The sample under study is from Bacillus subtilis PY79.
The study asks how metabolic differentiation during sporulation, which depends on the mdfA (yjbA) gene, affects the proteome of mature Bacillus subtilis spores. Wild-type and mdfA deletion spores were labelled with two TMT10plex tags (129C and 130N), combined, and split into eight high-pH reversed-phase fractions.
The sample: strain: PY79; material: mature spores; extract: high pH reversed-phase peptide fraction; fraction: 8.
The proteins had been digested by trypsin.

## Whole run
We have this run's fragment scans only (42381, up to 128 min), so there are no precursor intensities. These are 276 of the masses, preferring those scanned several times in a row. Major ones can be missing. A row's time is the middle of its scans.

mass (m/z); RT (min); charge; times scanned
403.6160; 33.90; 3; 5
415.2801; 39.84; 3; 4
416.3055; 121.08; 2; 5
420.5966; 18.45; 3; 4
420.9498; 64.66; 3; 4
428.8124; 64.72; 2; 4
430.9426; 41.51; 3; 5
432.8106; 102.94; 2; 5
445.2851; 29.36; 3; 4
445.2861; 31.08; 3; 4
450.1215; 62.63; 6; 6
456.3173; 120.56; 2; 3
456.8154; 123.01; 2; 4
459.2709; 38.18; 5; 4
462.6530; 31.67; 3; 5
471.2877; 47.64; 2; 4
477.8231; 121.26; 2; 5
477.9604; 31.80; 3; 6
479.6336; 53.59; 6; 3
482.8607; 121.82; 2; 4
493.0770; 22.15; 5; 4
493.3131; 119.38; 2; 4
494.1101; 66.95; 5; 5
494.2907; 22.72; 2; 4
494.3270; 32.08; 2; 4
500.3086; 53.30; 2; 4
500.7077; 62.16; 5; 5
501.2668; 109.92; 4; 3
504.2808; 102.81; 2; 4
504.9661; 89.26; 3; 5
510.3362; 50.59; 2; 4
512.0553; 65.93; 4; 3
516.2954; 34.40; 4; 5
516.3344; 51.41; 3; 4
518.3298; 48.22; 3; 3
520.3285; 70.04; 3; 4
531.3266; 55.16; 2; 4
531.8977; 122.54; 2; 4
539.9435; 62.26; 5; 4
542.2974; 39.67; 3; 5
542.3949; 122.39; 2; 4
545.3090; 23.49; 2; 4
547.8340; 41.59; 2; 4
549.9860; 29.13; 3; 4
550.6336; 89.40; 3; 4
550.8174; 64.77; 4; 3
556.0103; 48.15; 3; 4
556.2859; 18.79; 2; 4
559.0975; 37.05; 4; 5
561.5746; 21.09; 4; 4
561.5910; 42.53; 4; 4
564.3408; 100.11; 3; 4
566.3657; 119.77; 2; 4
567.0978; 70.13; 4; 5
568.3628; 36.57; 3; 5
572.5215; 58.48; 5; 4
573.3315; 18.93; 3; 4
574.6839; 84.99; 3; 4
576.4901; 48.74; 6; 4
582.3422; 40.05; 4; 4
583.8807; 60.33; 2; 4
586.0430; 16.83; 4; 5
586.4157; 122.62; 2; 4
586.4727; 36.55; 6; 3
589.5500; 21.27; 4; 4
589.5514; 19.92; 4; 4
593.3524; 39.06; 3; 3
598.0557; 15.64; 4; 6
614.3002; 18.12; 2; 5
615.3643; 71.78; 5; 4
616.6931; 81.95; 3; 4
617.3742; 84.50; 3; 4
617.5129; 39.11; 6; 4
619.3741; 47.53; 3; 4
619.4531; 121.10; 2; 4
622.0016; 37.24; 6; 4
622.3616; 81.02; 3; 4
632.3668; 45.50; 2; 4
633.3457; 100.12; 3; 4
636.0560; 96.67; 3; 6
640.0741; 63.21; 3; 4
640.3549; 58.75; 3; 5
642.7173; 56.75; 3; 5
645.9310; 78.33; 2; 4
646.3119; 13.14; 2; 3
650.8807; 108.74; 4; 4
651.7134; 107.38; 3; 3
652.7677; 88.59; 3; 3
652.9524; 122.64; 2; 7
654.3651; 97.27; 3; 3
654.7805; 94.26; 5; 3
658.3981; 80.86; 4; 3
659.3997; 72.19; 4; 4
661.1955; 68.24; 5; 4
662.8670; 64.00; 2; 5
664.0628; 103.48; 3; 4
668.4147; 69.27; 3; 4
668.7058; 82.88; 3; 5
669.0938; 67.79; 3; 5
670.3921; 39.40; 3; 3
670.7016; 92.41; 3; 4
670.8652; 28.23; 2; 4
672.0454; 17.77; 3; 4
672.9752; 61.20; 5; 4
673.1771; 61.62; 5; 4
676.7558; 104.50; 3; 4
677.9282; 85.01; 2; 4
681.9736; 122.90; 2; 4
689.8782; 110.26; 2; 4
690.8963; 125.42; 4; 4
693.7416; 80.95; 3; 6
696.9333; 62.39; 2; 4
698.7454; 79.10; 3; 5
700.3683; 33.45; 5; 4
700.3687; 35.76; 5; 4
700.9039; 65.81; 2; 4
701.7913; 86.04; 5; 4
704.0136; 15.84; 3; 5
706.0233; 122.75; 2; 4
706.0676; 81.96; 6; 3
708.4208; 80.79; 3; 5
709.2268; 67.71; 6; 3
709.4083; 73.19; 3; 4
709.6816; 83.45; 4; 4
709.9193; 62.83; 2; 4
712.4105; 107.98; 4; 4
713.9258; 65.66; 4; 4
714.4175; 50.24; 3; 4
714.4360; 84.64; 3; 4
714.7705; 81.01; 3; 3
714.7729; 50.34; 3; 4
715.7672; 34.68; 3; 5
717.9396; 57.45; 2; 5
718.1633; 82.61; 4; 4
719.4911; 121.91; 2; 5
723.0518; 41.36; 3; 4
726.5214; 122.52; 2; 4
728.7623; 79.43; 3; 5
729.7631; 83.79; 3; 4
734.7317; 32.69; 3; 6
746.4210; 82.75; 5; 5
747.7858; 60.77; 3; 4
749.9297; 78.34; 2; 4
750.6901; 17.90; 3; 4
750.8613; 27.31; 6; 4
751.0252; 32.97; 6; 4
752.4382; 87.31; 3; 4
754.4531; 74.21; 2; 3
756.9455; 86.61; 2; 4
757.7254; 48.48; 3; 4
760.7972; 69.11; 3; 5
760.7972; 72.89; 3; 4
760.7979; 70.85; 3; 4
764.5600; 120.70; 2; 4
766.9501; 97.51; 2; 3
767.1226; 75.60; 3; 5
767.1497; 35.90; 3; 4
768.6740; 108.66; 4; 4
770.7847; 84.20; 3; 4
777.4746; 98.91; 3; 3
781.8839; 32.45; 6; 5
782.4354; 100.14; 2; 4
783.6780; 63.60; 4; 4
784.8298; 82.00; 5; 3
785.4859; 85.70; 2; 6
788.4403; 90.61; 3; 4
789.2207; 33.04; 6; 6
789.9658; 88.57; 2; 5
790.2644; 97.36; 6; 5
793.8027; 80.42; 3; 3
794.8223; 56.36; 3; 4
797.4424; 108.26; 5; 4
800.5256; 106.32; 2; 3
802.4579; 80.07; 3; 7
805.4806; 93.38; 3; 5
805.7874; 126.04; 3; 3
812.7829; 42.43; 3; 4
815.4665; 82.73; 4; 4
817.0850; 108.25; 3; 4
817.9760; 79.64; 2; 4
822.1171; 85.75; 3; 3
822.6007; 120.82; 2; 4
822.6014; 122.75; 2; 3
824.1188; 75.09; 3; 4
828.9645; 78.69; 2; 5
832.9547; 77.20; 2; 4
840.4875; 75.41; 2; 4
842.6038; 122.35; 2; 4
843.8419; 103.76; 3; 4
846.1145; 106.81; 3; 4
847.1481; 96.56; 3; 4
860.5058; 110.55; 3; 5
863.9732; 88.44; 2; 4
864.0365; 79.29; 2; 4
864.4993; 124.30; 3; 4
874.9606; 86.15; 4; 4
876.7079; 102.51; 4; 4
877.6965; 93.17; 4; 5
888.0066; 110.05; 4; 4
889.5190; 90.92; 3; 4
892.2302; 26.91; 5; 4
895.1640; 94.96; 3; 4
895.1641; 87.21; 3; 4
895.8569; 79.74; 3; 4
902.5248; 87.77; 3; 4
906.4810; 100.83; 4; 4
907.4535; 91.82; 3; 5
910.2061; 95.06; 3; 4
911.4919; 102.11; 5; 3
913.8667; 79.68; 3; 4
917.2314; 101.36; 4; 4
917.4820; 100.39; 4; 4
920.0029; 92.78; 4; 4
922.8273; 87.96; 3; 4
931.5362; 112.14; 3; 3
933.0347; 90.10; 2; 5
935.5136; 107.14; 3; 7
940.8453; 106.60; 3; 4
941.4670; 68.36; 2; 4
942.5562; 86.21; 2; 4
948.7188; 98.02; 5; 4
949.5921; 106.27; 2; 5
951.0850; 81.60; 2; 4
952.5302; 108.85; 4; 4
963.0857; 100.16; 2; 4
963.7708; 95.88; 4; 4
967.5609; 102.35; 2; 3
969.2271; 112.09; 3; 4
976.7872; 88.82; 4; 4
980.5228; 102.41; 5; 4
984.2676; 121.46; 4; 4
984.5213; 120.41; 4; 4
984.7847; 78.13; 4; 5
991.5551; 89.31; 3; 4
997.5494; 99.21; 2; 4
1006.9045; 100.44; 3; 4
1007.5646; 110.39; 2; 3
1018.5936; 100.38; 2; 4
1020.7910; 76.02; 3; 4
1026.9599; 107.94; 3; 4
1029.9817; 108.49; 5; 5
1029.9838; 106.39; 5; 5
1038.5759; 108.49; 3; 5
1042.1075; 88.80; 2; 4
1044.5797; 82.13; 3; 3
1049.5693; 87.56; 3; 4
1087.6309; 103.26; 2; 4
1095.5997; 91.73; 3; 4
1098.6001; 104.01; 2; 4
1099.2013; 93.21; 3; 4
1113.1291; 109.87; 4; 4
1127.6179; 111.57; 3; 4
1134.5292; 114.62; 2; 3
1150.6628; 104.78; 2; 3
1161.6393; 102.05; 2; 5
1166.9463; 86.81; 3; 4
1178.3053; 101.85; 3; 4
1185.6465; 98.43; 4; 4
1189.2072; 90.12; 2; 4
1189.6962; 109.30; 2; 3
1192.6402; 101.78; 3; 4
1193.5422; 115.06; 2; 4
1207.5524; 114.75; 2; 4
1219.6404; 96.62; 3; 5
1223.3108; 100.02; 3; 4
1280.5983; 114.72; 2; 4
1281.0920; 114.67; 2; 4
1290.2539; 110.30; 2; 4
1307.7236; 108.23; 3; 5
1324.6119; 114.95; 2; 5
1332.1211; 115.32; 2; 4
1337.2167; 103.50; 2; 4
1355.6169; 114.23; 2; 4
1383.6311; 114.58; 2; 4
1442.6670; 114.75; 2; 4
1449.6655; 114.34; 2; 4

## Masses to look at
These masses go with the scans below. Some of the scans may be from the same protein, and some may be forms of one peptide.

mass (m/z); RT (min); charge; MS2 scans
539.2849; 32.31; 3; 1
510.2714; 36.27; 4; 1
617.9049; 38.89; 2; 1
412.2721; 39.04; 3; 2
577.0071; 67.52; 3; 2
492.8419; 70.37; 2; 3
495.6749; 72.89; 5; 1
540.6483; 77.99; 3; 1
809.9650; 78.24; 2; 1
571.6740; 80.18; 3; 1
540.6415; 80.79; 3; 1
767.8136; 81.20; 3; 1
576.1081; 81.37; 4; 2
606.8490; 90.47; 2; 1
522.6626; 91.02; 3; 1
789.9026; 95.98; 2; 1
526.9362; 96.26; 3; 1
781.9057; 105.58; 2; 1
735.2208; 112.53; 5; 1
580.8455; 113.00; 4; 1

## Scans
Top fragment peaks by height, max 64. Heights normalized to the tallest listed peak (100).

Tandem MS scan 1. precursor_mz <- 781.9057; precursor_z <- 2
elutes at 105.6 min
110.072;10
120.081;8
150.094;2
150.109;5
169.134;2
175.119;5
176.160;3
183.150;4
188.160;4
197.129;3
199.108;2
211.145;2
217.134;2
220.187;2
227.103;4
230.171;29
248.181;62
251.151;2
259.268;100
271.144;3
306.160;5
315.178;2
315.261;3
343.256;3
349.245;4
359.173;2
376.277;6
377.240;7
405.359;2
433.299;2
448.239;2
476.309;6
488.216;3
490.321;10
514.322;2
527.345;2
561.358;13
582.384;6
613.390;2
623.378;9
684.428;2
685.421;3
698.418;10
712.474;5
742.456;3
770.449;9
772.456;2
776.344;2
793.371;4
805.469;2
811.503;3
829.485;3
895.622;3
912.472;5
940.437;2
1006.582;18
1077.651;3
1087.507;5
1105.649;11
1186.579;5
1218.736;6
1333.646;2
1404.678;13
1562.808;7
Fragment assignments: 175.119 is y1+, 306.160 is y2+, 793.371 is y6+, 940.437 is y7+, 1087.507 is y8+, 1186.579 is y9+, 377.240 is b1+, 476.309 is b2+, 623.378 is b3+, 770.449 is b4+, 776.344 is y6-NH3+, 349.245 is a1+, 742.456 is a4+, 1562.808 is parent+, 120.081 is Imm-F, 230.171 is cleaved tag
Potential peptides:
  (+229.16)-FVFFPFNEMR: high
From: Signal peptidase I T (sipT, P71013)

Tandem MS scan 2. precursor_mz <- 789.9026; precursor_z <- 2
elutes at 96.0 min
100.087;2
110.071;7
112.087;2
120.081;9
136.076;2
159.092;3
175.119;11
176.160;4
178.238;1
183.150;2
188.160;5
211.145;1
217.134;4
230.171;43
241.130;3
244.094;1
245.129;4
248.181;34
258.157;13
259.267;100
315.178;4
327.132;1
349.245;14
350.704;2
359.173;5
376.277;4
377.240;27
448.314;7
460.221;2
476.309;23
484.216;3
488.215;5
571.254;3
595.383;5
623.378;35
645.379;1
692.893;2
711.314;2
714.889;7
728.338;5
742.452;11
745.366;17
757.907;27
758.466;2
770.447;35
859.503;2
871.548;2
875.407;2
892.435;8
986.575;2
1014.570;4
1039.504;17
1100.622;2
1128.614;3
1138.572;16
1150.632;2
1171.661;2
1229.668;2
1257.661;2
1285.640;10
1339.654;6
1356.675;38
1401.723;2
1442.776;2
Against scan 1, this peptide measures about 15.99 Da heavier. The peaks in common include scan 1's b1+, b2+, b3+, b4+ and y1+.
Fragment assignments: 175.119 is y1+, 377.240 is b1+, 476.309 is b2+, 623.378 is b3+, 770.447 is b4+, 1014.570 is b6+, 1128.614 is b7+, 1257.661 is b8+, 258.157 is y2-CH4SO+, 745.366 is y6-CH4SO+, 892.435 is y7-CH4SO+, 1039.504 is y8-CH4SO+, 1138.572 is y9-CH4SO+, 349.245 is a1+, 448.314 is a2+, 595.383 is a3+, 742.452 is a4+, 986.575 is a6+, 1100.622 is a7+, 1229.668 is a8+, 757.907 is parent-CH4SO++, 359.173 is int PFN, 488.215 is int PFNE, 112.087 is Imm-R-NH3, 120.081 is Imm-F, 230.171 is cleaved tag
Potential peptides:
  (+229.16)-FVFFPFNEM(+15.99)R: high
From: Signal peptidase I T (sipT, P71013)

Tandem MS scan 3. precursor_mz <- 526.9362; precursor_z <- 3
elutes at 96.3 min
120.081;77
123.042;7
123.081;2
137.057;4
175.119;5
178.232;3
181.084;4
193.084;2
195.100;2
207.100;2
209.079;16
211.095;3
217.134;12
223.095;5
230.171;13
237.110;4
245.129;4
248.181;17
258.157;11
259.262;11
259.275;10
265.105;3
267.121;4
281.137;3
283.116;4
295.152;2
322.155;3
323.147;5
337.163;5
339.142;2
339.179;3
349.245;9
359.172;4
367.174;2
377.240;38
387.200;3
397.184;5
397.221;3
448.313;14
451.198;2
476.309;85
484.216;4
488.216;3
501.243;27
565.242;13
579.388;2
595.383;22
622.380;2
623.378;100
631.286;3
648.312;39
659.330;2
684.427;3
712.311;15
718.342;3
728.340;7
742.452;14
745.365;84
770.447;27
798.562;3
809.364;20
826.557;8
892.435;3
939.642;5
Same neutral mass as scan 2, in a different charge state and at about the same time. The peaks in common include that scan's b1+, b2+, b3+, b4+ and y1+.
Fragment assignments: 175.119 is y1+, 322.155 is y2+, 451.198 is y3+, 565.242 is y4+, 712.311 is y5+, 809.364 is y6+, 377.240 is b1+, 476.309 is b2+, 623.378 is b3+, 770.447 is b4+, 258.157 is y2-CH4SO+, 387.200 is y3-CH4SO+, 501.243 is y4-CH4SO+, 648.312 is y5-CH4SO+, 745.365 is y6-CH4SO+, 892.435 is y7-CH4SO+, 349.245 is a1+, 448.313 is a2+, 595.383 is a3+, 742.452 is a4+, 217.134 is int FP-CO, 245.129 is int FP, 359.172 is int PFN, 488.216 is int PFNE, 120.081 is Imm-F, 230.171 is cleaved tag
Potential peptides:
  (+229.16)-FVFFPFNEM(+15.99)R: high
From: Signal peptidase I T (sipT, P71013)

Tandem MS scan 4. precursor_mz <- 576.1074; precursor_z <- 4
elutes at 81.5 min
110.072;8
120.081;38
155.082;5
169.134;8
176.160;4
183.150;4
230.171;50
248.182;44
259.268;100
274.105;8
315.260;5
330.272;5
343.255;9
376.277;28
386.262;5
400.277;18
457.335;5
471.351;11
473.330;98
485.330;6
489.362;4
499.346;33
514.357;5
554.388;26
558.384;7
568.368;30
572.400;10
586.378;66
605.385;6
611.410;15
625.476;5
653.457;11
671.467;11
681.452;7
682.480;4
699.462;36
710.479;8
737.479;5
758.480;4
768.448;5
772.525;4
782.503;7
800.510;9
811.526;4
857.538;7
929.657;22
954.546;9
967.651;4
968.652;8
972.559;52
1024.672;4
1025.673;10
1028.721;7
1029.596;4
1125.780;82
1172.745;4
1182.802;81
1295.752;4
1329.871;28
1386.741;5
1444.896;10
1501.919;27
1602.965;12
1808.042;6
Fragment assignments: 376.277 is y1+, 473.330 is y2+, 572.400 is y3+, 929.657 is y4+, 1028.721 is y5+, 1125.780 is y6+, 1182.802 is y7+, 1329.871 is y8+, 1444.896 is y9+, 1501.919 is y10+, 1602.965 is y11+, 343.255 is b1+, 400.277 is b2+, 499.346 is b3+, 586.378 is b4+, 699.462 is b5+, 800.510 is b6+, 857.538 is b7+, 972.559 is b8+, 554.388 is y3-H2O+, 568.368 is b4-H2O+, 681.452 is b5-H2O+, 782.503 is b6-H2O+, 954.546 is b8-H2O+, 315.260 is a1+, 471.351 is a3+, 558.384 is a4+, 671.467 is a5+, 155.082 is int GP, 274.105 is int TGD, 457.335 is int VK(+229.16), 611.410 is int GPVK(+229.16), 653.457 is int PVK(+229.16)V, 120.081 is Imm-F, 230.171 is cleaved tag
Potential peptides:
  (+229.16)-LGVSLTGDFGPVK(+229.16)VPK(+229.16): high
From: Signal peptidase I T (sipT, P71013)

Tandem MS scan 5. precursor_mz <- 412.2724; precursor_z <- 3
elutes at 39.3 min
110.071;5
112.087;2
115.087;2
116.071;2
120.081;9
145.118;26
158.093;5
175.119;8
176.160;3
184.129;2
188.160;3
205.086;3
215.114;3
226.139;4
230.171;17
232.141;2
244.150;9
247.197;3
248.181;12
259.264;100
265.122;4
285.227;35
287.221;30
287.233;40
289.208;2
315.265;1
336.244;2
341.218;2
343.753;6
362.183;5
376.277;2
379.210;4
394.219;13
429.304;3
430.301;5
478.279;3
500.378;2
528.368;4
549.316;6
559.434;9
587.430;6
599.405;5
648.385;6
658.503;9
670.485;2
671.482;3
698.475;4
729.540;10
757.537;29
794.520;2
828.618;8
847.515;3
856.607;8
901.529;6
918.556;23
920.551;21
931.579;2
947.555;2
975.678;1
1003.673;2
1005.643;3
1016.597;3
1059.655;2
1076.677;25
Fragment assignments: 175.119 is y1+, 232.141 is y2+, 379.210 is y3+, 478.279 is y4+, 549.316 is y5+, 648.385 is y6+, 587.430 is b1+, 343.753 is b2++, 757.537 is b3+, 856.607 is b4+, 1003.673 is b5+, 158.093 is y1-NH3+, 215.114 is y2-NH3+, 362.183 is y3-NH3+, 559.434 is a1+, 658.503 is a2+, 729.540 is a3+, 975.678 is a5+, 112.087 is Imm-R-NH3, 120.081 is Imm-F, 230.171 is cleaved tag
Potential peptides:
  (+229.16)-K(+229.16)VAVFGR: high
From: Ribonuclease J1 (rnjA, Q45493)

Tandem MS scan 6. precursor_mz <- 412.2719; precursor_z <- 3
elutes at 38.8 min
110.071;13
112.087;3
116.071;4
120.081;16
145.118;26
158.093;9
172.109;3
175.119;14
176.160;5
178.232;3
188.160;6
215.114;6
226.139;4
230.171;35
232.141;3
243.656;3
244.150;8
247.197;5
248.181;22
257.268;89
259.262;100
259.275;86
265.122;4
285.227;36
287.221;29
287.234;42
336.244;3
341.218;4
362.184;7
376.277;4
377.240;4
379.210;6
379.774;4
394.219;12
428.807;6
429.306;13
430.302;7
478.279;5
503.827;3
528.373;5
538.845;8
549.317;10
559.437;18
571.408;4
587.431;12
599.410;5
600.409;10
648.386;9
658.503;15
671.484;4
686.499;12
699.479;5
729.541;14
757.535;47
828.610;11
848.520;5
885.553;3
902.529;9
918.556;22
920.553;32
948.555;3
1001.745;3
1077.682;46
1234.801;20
The same precursor as scan 5. The peaks in common include scan 5's b1+, b3+, y1+, y2+, y3+, y4+, y5+ and y6+.
Fragment assignments: 175.119 is y1+, 232.141 is y2+, 379.210 is y3+, 478.279 is y4+, 549.317 is y5+, 648.386 is y6+, 587.431 is b1+, 686.499 is b2+, 757.535 is b3+, 428.807 is b4++, 158.093 is y1-NH3+, 215.114 is y2-NH3+, 362.184 is y3-NH3+, 559.437 is a1+, 658.503 is a2+, 729.541 is a3+, 1234.801 is parent+, 112.087 is Imm-R-NH3, 120.081 is Imm-F, 230.171 is cleaved tag
Potential peptides:
  (+229.16)-K(+229.16)VAVFGR: high
From: Ribonuclease J1 (rnjA, Q45493)

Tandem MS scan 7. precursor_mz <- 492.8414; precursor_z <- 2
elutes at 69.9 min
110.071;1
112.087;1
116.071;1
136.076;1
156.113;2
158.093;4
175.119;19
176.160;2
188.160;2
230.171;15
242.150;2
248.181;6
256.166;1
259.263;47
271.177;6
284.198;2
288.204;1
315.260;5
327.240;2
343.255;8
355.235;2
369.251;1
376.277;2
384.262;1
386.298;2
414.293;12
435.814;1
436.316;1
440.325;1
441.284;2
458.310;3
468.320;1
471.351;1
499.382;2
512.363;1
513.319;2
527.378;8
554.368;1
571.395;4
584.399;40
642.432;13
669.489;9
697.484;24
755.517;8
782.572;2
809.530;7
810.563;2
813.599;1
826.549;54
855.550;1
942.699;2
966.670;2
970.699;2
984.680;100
Fragment assignments: 175.119 is y1+, 288.204 is y2+, 458.310 is y4+, 571.395 is y5+, 642.432 is y6+, 343.255 is b1+, 414.293 is b2+, 527.378 is b3+, 584.399 is b4+, 697.484 is b5+, 810.563 is b6+, 158.093 is y1-NH3+, 271.177 is y2-NH3+, 384.262 is y3-NH3+, 441.284 is y4-NH3+, 554.368 is y5-NH3+, 315.260 is a1+, 386.298 is a2+, 499.382 is a3+, 669.489 is a5+, 782.572 is a6+, 984.680 is parent+, 242.150 is int AIG, 284.198 is int IGL, 355.235 is int AIGL, 112.087 is Imm-R-NH3, 230.171 is cleaved tag
Potential peptides:
  (+229.16)-LAIGLLR: high
From: Ribonuclease J1 (rnjA, Q45493)

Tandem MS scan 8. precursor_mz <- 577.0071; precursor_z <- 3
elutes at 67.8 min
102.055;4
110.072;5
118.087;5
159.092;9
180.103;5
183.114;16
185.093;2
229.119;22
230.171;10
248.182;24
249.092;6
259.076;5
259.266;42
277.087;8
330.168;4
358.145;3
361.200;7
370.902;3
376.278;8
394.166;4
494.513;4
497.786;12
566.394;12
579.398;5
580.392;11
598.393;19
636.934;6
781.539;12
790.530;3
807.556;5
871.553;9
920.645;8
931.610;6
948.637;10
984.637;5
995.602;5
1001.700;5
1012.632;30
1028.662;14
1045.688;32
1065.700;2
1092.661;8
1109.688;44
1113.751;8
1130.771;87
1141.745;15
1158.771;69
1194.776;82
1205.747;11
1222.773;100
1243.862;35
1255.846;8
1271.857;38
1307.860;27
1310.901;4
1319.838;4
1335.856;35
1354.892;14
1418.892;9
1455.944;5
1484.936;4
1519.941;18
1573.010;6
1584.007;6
Fragment assignments: 118.087 is y1+, 394.166 is y3+, 1012.632 is b6+, 1109.688 is b7+, 1222.773 is b8+, 1335.856 is b9+, 229.119 is y2-H2O+, 330.168 is y3-CH4SO+, 948.637 is b6-CH4SO+, 995.602 is b6-NH3+, 1045.688 is b7-CH4SO+, 1092.661 is b7-NH3+, 1158.771 is b8-CH4SO+, 1205.747 is b8-NH3+, 1271.857 is b9-CH4SO+, 1418.892 is b10-CH4SO+, 984.637 is a6+, 1194.776 is a8+, 1307.860 is a9+, 102.055 is Imm-E, 230.171 is cleaved tag
Potential peptides:
  (+229.16)-RRPM(+15.99)ILPIIM(+15.99)EV: fairly high
From: Ribonuclease J1 (rnjA, Q45493)

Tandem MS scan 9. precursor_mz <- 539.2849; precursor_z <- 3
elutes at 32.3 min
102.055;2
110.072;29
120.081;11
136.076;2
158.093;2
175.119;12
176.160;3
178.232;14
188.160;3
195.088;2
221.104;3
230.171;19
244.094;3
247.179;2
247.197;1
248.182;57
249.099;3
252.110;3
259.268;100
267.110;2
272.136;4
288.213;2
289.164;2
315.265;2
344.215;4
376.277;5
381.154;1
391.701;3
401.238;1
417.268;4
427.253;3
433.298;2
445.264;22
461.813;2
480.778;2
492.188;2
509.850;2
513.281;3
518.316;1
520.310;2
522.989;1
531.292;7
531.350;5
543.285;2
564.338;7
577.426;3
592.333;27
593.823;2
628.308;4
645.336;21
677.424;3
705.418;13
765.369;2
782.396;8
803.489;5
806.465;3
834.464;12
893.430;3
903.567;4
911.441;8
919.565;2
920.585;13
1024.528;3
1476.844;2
Fragment assignments: 175.119 is y1+, 289.164 is y2+, 531.292 is y4+, 645.336 is y5+, 782.396 is y6+, 391.701 is y6++, 911.441 is y7+, 1024.528 is y8+, 344.215 is b1+, 445.264 is b2+, 592.333 is b3+, 705.418 is b4+, 834.464 is b5+, 543.285 is b7++, 158.093 is y1-NH3+, 272.136 is y2-NH3+, 513.281 is y4-H2O+, 628.308 is y5-NH3+, 765.369 is y6-NH3+, 893.430 is y7-H2O+, 427.253 is b2-H2O+, 417.268 is a2+, 564.338 is a3+, 677.424 is a4+, 806.465 is a5+, 244.094 is int NE, 249.099 is int EH-H2O, 252.110 is int HN, 267.110 is int EH, 381.154 is int EHN, 102.055 is Imm-E, 110.072 is Imm-H, 120.081 is Imm-F, 230.171 is cleaved tag
Potential peptides:
  (+229.16)-NTFIEHNEINR: high
From: Ribonuclease J1 (rnjA, Q45493)

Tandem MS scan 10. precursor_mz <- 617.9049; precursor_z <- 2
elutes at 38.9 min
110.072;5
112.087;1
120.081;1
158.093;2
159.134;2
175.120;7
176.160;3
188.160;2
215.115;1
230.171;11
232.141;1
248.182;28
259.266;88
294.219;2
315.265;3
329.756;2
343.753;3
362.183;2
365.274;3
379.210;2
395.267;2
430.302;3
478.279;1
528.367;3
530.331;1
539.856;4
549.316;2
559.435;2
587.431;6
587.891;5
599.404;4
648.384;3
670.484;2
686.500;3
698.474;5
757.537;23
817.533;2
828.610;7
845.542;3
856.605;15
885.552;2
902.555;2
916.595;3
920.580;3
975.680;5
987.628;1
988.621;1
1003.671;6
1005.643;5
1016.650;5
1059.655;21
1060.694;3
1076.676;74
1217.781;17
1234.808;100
Same neutral mass as scan 5, in a different charge state and at about the same time. Recurring here: scan 5's b4+, b5+, y1+, y2+, y3+, y4+, y5+ and y6+.
Fragment assignments: 175.120 is y1+, 232.141 is y2+, 379.210 is y3+, 478.279 is y4+, 549.316 is y5+, 648.384 is y6+, 587.431 is b1+, 686.500 is b2+, 757.537 is b3+, 856.605 is b4+, 1003.671 is b5+, 1060.694 is b6+, 158.093 is y1-NH3+, 215.115 is y2-NH3+, 362.183 is y3-NH3+, 559.435 is a1+, 828.610 is a4+, 975.680 is a5+, 1234.808 is parent+, 112.087 is Imm-R-NH3, 120.081 is Imm-F, 230.171 is cleaved tag
Potential peptides:
  (+229.16)-K(+229.16)VAVFGR: high
From: Ribonuclease J1 (rnjA, Q45493)

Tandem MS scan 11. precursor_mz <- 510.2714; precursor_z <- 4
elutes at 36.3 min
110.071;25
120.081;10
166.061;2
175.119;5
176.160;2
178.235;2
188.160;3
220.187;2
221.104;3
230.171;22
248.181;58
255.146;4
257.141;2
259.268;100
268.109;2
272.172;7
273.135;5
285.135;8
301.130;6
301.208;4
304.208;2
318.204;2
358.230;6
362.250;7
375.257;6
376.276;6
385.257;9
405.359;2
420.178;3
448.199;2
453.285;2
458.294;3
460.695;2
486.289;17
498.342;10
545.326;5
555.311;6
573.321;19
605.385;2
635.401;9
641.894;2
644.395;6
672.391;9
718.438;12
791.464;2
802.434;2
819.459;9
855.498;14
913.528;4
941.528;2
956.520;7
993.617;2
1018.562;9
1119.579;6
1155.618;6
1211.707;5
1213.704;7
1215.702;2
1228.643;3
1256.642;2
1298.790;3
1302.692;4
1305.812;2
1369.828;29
Fragment assignments: 175.119 is y1+, 272.172 is y2+, 385.257 is y3+, 498.342 is y4+, 635.401 is y5+, 318.204 is y5++, 301.208 is b1+, 358.230 is b2+, 486.289 is b3+, 573.321 is b4+, 672.391 is b5+, 819.459 is b6+, 956.520 is b7+, 1119.579 is b8+, 1256.642 is b9+, 255.146 is y2-NH3+, 718.438 is y6-CH4SO+, 855.498 is y7-CH4SO+, 1018.562 is y8-CH4SO+, 1155.618 is y9-CH4SO+, 1302.692 is y10-CH4SO+, 555.311 is b4-H2O+, 802.434 is b6-NH3+, 458.294 is a3+, 545.326 is a4+, 644.395 is a5+, 791.464 is a6+, 1228.643 is a9+, 448.199 is int FHY, 110.071 is Imm-H, 120.081 is Imm-F, 230.171 is cleaved tag
Potential peptides:
  (+229.16)-AGQSVFHYHM(+15.99)HIIPR: high
From: Protein hit (hit, O07513)

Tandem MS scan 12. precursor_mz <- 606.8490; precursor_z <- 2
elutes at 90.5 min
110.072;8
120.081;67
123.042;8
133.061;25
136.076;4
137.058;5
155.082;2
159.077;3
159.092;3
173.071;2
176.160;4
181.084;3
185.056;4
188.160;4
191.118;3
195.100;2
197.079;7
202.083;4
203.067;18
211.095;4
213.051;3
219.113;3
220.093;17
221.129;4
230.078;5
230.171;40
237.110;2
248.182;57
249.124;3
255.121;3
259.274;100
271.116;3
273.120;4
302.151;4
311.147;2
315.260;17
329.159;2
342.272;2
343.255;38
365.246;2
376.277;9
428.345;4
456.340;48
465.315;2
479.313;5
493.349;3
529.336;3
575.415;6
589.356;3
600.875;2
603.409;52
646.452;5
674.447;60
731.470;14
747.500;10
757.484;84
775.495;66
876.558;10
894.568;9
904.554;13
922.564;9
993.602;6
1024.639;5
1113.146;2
Fragment assignments: 133.061 is y1+, 220.093 is y2+, 343.255 is b1+, 456.340 is b2+, 603.409 is b3+, 674.447 is b4+, 775.495 is b5+, 922.564 is b6+, 993.602 is b7+, 202.083 is y2-H2O+, 203.067 is y2-NH3+, 273.120 is y3-H2O+, 757.484 is b5-H2O+, 904.554 is b6-H2O+, 315.260 is a1+, 428.345 is a2+, 575.415 is a3+, 646.452 is a4+, 747.500 is a5+, 894.568 is a6+, 159.077 is int AS, 191.118 is int FA-CO, 219.113 is int FA, 221.129 is int TF-CO, 249.124 is int TF, 120.081 is Imm-F, 230.171 is cleaved tag
Potential peptides:
  (+229.16)-IIFATFASN: high
From: Ribonuclease J1 (rnjA, Q45493)

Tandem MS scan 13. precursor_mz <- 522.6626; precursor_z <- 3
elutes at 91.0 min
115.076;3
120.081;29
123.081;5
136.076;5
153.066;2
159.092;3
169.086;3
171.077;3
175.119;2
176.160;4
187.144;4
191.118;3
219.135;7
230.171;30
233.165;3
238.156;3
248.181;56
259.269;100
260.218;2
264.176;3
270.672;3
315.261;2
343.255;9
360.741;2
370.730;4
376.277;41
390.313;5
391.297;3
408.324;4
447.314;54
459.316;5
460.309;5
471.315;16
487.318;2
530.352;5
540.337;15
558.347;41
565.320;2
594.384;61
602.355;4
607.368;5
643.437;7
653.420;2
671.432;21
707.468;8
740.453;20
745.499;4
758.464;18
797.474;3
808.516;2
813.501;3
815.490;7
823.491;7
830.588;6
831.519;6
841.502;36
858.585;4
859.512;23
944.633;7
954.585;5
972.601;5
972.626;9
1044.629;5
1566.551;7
Fragment assignments: 376.277 is y1+, 447.314 is y2+, 594.384 is y3+, 707.468 is y4+, 808.516 is y5+, 343.255 is b1+, 471.315 is b2+, 558.347 is b3+, 671.432 is b4+, 758.464 is b5+, 859.512 is b6+, 972.601 is b7+, 540.337 is b3-H2O+, 653.420 is b4-H2O+, 740.453 is b5-H2O+, 841.502 is b6-H2O+, 954.585 is b7-H2O+, 315.261 is a1+, 530.352 is a3+, 643.437 is a4+, 831.519 is a6+, 120.081 is Imm-F, 230.171 is cleaved tag
Potential peptides:
  (+229.16)-LQSLSTLFAK(+229.16): high
From: Uncharacterized protein YabS (yabS, P37561)

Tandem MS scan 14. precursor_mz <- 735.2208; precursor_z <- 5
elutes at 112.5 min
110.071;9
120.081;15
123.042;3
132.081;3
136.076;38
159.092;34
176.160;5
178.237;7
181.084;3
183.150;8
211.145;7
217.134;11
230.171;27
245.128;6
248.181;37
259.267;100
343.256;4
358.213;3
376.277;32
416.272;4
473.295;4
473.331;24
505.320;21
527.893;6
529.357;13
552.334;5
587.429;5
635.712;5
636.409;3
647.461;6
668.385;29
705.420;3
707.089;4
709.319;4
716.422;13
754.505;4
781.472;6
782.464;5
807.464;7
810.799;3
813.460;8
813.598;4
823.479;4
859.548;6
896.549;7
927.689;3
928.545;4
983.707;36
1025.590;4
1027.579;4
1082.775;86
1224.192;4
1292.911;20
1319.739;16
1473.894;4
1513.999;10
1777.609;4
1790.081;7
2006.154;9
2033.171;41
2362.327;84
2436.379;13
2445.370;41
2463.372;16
Fragment assignments: 376.277 is y1+, 505.320 is y2+, 668.385 is y3+, 781.472 is y4+, 928.545 is y5+, 1025.590 is y6+, 587.429 is b1+, 552.334 is b5++, 1319.739 is b7+, 1790.081 is b9+, 2033.171 is b11+, 2362.327 is b14+, 2463.372 is b15+, 2445.370 is b15-H2O+, 217.134 is int PF-CO, 245.128 is int PF, 358.213 is int PFL, 120.081 is Imm-F, 136.076 is Imm-Y, 159.092 is Imm-W, 230.171 is cleaved tag
Potential peptides:
  (+229.16)-K(+229.16)TTQWSEIK(+229.16)NEITDTLAPFLYEK(+229.16): high
From: Ribonuclease J1 (rnjA, Q45493)

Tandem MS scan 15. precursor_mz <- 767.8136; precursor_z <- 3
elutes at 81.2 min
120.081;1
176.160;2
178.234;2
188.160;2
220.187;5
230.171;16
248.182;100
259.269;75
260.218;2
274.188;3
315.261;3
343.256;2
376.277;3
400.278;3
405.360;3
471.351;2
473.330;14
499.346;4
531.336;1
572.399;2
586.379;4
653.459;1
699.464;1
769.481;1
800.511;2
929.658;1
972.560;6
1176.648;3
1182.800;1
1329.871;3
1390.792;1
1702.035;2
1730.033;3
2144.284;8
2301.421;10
Same neutral mass as scan 4, at another charge and at about the same time. Recurring here: scan 4's b6+, b8+, y1+, y2+, y3+, y4+, y7+ and y8+.
Fragment assignments: 376.277 is y1+, 473.330 is y2+, 572.399 is y3+, 929.658 is y4+, 1182.800 is y7+, 1329.871 is y8+, 343.256 is b1+, 400.278 is b2+, 499.346 is b3+, 586.379 is b4+, 699.464 is b5+, 800.511 is b6+, 972.560 is b8+, 1176.648 is b10+, 1730.033 is b13+, 315.261 is a1+, 471.351 is a3+, 1702.035 is a13+, 2301.421 is parent+, 120.081 is Imm-F, 230.171 is cleaved tag
Potential peptides:
  (+229.16)-LGVSLTGDFGPVK(+229.16)VPK(+229.16): fairly high
From: Signal peptidase I T (sipT, P71013)

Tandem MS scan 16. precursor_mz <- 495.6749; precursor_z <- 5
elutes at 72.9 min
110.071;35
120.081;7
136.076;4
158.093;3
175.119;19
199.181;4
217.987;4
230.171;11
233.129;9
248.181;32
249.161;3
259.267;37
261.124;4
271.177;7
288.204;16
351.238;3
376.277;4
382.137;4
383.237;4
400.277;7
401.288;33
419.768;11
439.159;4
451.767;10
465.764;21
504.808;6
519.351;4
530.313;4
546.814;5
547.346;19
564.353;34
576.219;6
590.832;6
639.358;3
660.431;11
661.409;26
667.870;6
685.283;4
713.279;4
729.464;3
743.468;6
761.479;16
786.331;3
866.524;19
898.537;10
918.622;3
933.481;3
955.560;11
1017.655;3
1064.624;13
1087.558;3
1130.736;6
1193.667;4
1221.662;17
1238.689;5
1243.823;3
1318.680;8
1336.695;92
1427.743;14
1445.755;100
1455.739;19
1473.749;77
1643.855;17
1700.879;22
Fragment assignments: 175.119 is y1+, 288.204 is y2+, 401.288 is y3+, 564.353 is y4+, 661.409 is y5+, 400.277 is b2+, 547.346 is b3+, 660.431 is b4+, 761.479 is b5+, 898.537 is b6+, 955.560 is b7+, 546.814 is b8++, 1221.662 is b9+, 1336.695 is b10+, 1473.749 is b11+, 1643.855 is b13+, 1700.879 is b14+, 158.093 is y1-NH3+, 271.177 is y2-NH3+, 743.468 is b5-H2O+, 1318.680 is b10-H2O+, 1455.739 is b11-H2O+, 519.351 is a3+, 1193.667 is a9+, 1445.755 is a11+, 233.129 is int PY-CO, 261.124 is int PY, 382.137 is int HED, 439.159 is int GHED, 110.071 is Imm-H, 120.081 is Imm-F, 136.076 is Imm-Y, 230.171 is cleaved tag
Potential peptides:
  (+229.16)-GLFITHGHEDHIGGIPYLLR: high
From: Ribonuclease J1 (rnjA, Q45493)

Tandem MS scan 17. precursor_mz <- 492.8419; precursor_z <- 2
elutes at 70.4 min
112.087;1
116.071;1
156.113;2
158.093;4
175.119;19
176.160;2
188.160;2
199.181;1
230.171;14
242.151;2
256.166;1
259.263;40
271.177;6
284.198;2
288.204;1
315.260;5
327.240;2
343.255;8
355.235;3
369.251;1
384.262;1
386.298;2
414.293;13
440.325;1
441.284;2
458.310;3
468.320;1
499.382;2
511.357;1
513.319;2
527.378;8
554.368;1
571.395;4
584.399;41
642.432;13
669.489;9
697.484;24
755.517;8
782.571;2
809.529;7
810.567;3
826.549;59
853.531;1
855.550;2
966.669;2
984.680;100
Same precursor as scan 7. The peaks in common include scan 7's b4+, b5+, b6+, y1+, y2+, y4+, y5+ and y6+.
Fragment assignments: 175.119 is y1+, 288.204 is y2+, 458.310 is y4+, 571.395 is y5+, 642.432 is y6+, 343.255 is b1+, 414.293 is b2+, 527.378 is b3+, 584.399 is b4+, 697.484 is b5+, 810.567 is b6+, 158.093 is y1-NH3+, 271.177 is y2-NH3+, 384.262 is y3-NH3+, 441.284 is y4-NH3+, 554.368 is y5-NH3+, 315.260 is a1+, 386.298 is a2+, 499.382 is a3+, 669.489 is a5+, 782.571 is a6+, 984.680 is parent+, 242.151 is int AIG, 284.198 is int IGL, 355.235 is int AIGL, 112.087 is Imm-R-NH3, 230.171 is cleaved tag
Potential peptides:
  (+229.16)-LAIGLLR: high
From: Ribonuclease J1 (rnjA, Q45493)

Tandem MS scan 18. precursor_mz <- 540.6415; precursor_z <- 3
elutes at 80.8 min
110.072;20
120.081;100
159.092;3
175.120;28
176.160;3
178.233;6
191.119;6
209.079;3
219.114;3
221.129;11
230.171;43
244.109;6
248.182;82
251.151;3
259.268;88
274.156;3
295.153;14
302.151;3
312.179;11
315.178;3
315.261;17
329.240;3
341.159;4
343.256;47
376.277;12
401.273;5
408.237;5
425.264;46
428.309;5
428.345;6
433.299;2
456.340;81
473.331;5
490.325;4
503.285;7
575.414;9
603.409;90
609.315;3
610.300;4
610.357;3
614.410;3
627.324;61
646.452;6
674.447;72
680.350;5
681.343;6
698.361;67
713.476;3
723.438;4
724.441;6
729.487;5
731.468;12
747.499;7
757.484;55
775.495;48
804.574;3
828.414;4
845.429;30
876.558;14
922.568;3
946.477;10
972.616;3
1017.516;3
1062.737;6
Compared with scan 12, this peptide measures about 407.22 Da heavier. Recurring here: that scan's b1+, b2+, b3+, b4+, b5+ and b6+. Moved by the same mass: that scan's y2+ to 627.324 (y5+ here).
Fragment assignments: 175.120 is y1+, 312.179 is y2+, 425.264 is y3+, 627.324 is y5+, 698.361 is y6+, 845.429 is y7+, 946.477 is y8+, 1017.516 is y9+, 343.256 is b1+, 456.340 is b2+, 603.409 is b3+, 674.447 is b4+, 775.495 is b5+, 922.568 is b6+, 295.153 is y2-NH3+, 408.237 is y3-NH3+, 609.315 is y5-H2O+, 610.300 is y5-NH3+, 680.350 is y6-H2O+, 757.484 is b5-H2O+, 315.261 is a1+, 428.345 is a2+, 575.414 is a3+, 646.452 is a4+, 747.499 is a5+, 191.119 is int FA-CO, 219.114 is int FA, 251.151 is int IH, 110.072 is Imm-H, 120.081 is Imm-F, 230.171 is cleaved tag
Potential peptides:
  (+229.16)-IIFATFASN(+0.98)IHR: high
From: Ribonuclease J1 (rnjA, Q45493)

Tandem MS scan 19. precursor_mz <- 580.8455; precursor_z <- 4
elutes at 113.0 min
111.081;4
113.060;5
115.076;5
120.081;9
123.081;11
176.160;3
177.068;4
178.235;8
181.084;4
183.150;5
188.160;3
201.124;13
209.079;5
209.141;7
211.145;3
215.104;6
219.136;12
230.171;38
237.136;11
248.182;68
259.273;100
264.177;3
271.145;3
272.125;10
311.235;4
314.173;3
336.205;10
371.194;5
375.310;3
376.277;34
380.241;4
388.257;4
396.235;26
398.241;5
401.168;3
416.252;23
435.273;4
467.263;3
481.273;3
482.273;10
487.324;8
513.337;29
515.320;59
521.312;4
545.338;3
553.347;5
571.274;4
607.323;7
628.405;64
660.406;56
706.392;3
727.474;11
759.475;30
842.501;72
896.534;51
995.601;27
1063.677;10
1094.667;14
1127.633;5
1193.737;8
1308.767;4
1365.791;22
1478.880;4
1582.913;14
Fragment assignments: 376.277 is y1+, 513.337 is y2+, 660.406 is y3+, 759.475 is y4+, 380.241 is y4++, 896.534 is y5+, 995.601 is y6+, 1094.667 is y7+, 1193.737 is y8+, 1308.767 is y9+, 1365.791 is y10+, 1478.880 is y11+, 416.252 is b1+, 515.320 is b2+, 628.405 is b3+, 727.474 is b4+, 842.501 is b5+, 1127.633 is b8+, 388.257 is a1+, 487.324 is a2+, 209.141 is int VH-CO, 215.104 is int VD, 237.136 is int VH, 272.125 is int GDV, 314.173 is int DVV, 336.205 is int VVH, 371.194 is int GDVV, 401.168 is int DLGD, 435.273 is int VVVH, 120.081 is Imm-F, 230.171 is cleaved tag
Potential peptides:
  (+229.16)-WVLVDLGDVVVHVFHK(+229.16): high
From: Ribosomal silencing factor RsfS (rsfS, P54457)

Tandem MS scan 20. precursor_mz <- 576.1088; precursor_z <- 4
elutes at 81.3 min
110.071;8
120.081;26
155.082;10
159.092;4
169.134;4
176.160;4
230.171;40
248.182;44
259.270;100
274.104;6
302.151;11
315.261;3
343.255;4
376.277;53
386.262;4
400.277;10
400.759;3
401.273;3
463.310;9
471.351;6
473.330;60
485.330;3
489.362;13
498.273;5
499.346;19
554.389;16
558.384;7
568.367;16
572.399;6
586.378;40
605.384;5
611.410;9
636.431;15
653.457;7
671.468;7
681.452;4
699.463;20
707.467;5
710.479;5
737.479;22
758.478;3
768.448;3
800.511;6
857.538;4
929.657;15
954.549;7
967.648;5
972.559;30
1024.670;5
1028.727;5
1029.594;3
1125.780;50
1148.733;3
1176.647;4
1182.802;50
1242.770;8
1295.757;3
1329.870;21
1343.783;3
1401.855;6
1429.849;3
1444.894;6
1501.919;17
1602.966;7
The same precursor as scan 4 and at about the same time. Shared peaks include that scan's y4+, y5+, y6+, y7+, y8+, y9+, y10+ and y11+.
Fragment assignments: 376.277 is y1+, 473.330 is y2+, 572.399 is y3+, 929.657 is y4+, 1028.727 is y5+, 1125.780 is y6+, 1182.802 is y7+, 1329.870 is y8+, 1444.894 is y9+, 1501.919 is y10+, 1602.966 is y11+, 343.255 is b1+, 400.277 is b2+, 499.346 is b3+, 586.378 is b4+, 699.463 is b5+, 800.511 is b6+, 857.538 is b7+, 972.559 is b8+, 1176.647 is b10+, 554.389 is y3-H2O+, 568.367 is b4-H2O+, 681.452 is b5-H2O+, 954.549 is b8-H2O+, 315.261 is a1+, 471.351 is a3+, 558.384 is a4+, 671.468 is a5+, 155.082 is int GP, 274.104 is int TGD, 302.151 is int FGP, 611.410 is int GPVK(+229.16), 653.457 is int PVK(+229.16)V, 120.081 is Imm-F, 230.171 is cleaved tag
Potential peptides:
  (+229.16)-LGVSLTGDFGPVK(+229.16)VPK(+229.16): high
From: Signal peptidase I T (sipT, P71013)

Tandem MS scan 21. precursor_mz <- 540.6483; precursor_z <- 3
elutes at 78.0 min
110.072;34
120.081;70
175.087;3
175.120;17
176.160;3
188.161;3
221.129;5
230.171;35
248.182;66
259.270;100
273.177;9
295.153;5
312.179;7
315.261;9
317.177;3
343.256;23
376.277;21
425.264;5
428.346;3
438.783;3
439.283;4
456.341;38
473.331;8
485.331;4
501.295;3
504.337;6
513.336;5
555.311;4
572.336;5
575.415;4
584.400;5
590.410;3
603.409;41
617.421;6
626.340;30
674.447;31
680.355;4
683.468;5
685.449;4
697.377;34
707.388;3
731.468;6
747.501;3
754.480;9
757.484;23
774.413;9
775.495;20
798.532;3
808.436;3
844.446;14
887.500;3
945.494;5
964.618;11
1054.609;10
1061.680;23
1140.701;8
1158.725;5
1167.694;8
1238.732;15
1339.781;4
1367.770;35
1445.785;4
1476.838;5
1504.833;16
Fragment assignments: 175.120 is y1+, 312.179 is y2+, 425.264 is y3+, 626.340 is y5+, 697.377 is y6+, 844.446 is y7+, 945.494 is y8+, 343.256 is b1+, 456.341 is b2+, 603.409 is b3+, 674.447 is b4+, 775.495 is b5+, 295.153 is y2-NH3+, 680.355 is y6-NH3+, 757.484 is b5-H2O+, 315.261 is a1+, 428.346 is a2+, 575.415 is a3+, 747.501 is a5+, 110.072 is Imm-H, 120.081 is Imm-F, 230.171 is cleaved tag
Potential peptides:
  (+229.16)-IIFATFASNIHR at M+1: high
From: Ribonuclease J1 (rnjA, Q45493)

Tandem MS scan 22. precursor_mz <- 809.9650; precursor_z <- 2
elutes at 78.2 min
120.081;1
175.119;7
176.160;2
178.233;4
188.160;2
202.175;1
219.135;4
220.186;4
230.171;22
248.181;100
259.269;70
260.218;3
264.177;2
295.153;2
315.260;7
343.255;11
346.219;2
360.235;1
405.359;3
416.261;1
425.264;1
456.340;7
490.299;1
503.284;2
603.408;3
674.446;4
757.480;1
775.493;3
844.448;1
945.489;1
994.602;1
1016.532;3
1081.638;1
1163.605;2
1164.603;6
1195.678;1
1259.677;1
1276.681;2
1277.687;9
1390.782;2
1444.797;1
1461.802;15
Relative to scan 18, the neutral mass is about 0.99 Da lighter. The peaks in common include that scan's b1+, b2+, b3+, b4+, b5+, y1+ and y3+. Shifted by that mass: scan 18's y7+ to 844.448, y8+ to 945.489, y9+ to 1016.532.
Fragment assignments: 175.119 is y1+, 425.264 is y3+, 844.448 is y7+, 945.489 is y8+, 1016.532 is y9+, 1163.605 is y10+, 1276.681 is y11+, 343.255 is b1+, 456.340 is b2+, 603.408 is b3+, 674.446 is b4+, 775.493 is b5+, 295.153 is y2-NH3+, 757.480 is b5-H2O+, 315.260 is a1+, 120.081 is Imm-F, 230.171 is cleaved tag
Potential peptides:
  (+229.16)-IIFATFASNIHR: high
From: Ribonuclease J1 (rnjA, Q45493)

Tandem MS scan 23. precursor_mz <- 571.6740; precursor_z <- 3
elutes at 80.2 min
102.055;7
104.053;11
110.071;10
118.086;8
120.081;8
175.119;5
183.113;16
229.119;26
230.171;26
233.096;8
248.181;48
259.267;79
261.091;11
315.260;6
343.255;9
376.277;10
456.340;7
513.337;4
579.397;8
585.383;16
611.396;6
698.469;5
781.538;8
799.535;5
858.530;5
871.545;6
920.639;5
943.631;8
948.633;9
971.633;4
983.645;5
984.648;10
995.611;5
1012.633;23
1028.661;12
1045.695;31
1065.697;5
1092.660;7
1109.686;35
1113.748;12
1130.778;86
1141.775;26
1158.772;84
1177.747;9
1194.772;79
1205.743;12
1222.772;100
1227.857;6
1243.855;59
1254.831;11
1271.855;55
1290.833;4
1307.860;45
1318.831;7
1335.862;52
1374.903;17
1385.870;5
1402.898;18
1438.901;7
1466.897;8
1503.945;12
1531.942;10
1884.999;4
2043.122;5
Compared with scan 8, the neutral mass is about 16.00 Da lighter. The peaks in common include scan 8's b6+, b7+, b8+, b9+ and y1+.
Fragment assignments: 118.086 is y1+, 1012.633 is b6+, 1109.686 is b7+, 1222.772 is b8+, 1335.862 is b9+, 1466.897 is b10+, 229.119 is y2-H2O+, 948.633 is b6-CH4SO+, 995.611 is b6-NH3+, 1092.660 is b7-NH3+, 1158.772 is b8-CH4SO+, 1205.743 is b8-NH3+, 1271.855 is b9-CH4SO+, 1318.831 is b9-NH3+, 1402.898 is b10-CH4SO+, 1531.942 is b11-CH4SO+, 1194.772 is a8+, 1307.860 is a9+, 1438.901 is a10+, 102.055 is Imm-E, 104.053 is Imm-M, 230.171 is cleaved tag
Potential peptides:
  (+229.16)-RRPM(+15.99)ILPIIMEV: high
From: Ribonuclease J1 (rnjA, Q45493)

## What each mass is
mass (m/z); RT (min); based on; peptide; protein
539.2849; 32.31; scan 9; (+229.16)-NTFIEHNEINR; rnjA
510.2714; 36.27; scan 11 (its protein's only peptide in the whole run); (+229.16)-AGQSVFHYHM(+15.99)HIIPR; hit (rests on one peptide)
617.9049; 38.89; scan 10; (+229.16)-K(+229.16)VAVFGR; rnjA
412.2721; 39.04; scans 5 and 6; (+229.16)-K(+229.16)VAVFGR; rnjA
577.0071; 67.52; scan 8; (+229.16)-RRPM(+15.99)ILPIIM(+15.99)EV; rnjA
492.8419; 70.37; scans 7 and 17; (+229.16)-LAIGLLR; rnjA
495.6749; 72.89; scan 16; (+229.16)-GLFITHGHEDHIGGIPYLLR; rnjA
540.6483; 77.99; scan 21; (+229.16)-IIFATFASNIHR at M+1; rnjA
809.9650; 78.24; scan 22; (+229.16)-IIFATFASNIHR; rnjA
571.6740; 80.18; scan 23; (+229.16)-RRPM(+15.99)ILPIIMEV; rnjA
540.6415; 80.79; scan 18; (+229.16)-IIFATFASN(+0.98)IHR; rnjA
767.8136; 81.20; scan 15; (+229.16)-LGVSLTGDFGPVK(+229.16)VPK(+229.16); sipT
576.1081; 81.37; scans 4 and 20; (+229.16)-LGVSLTGDFGPVK(+229.16)VPK(+229.16); sipT
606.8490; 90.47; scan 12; (+229.16)-IIFATFASN; rnjA
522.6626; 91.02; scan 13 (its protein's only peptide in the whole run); (+229.16)-LQSLSTLFAK(+229.16); yabS (rests on one peptide)
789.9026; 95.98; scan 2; (+229.16)-FVFFPFNEM(+15.99)R; sipT
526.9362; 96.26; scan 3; (+229.16)-FVFFPFNEM(+15.99)R; sipT
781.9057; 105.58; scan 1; (+229.16)-FVFFPFNEMR; sipT
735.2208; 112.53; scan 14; (+229.16)-K(+229.16)TTQWSEIK(+229.16)NEITDTLAPFLYEK(+229.16); rnjA
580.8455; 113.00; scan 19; (+229.16)-WVLVDLGDVVVHVFHK(+229.16); rsfS

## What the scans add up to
- Scans 1, 2, 3, 4, 15 and 20: 2 peptides of Signal peptidase I T (sipT, P71013). These scans cover residues 132-147 and 181-190 of its 193 residues.
- Scans 5, 6, 7, 8, 9, 10, 12, 14, 16, 17, 18, 21, 22 and 23: 8 peptides of Ribonuclease J1 (rnjA, Q45493). These scans cover residues 69-88, 99-105, 226-237, 251-257, 277-287, 519-541 and 544-555 of its 555 residues.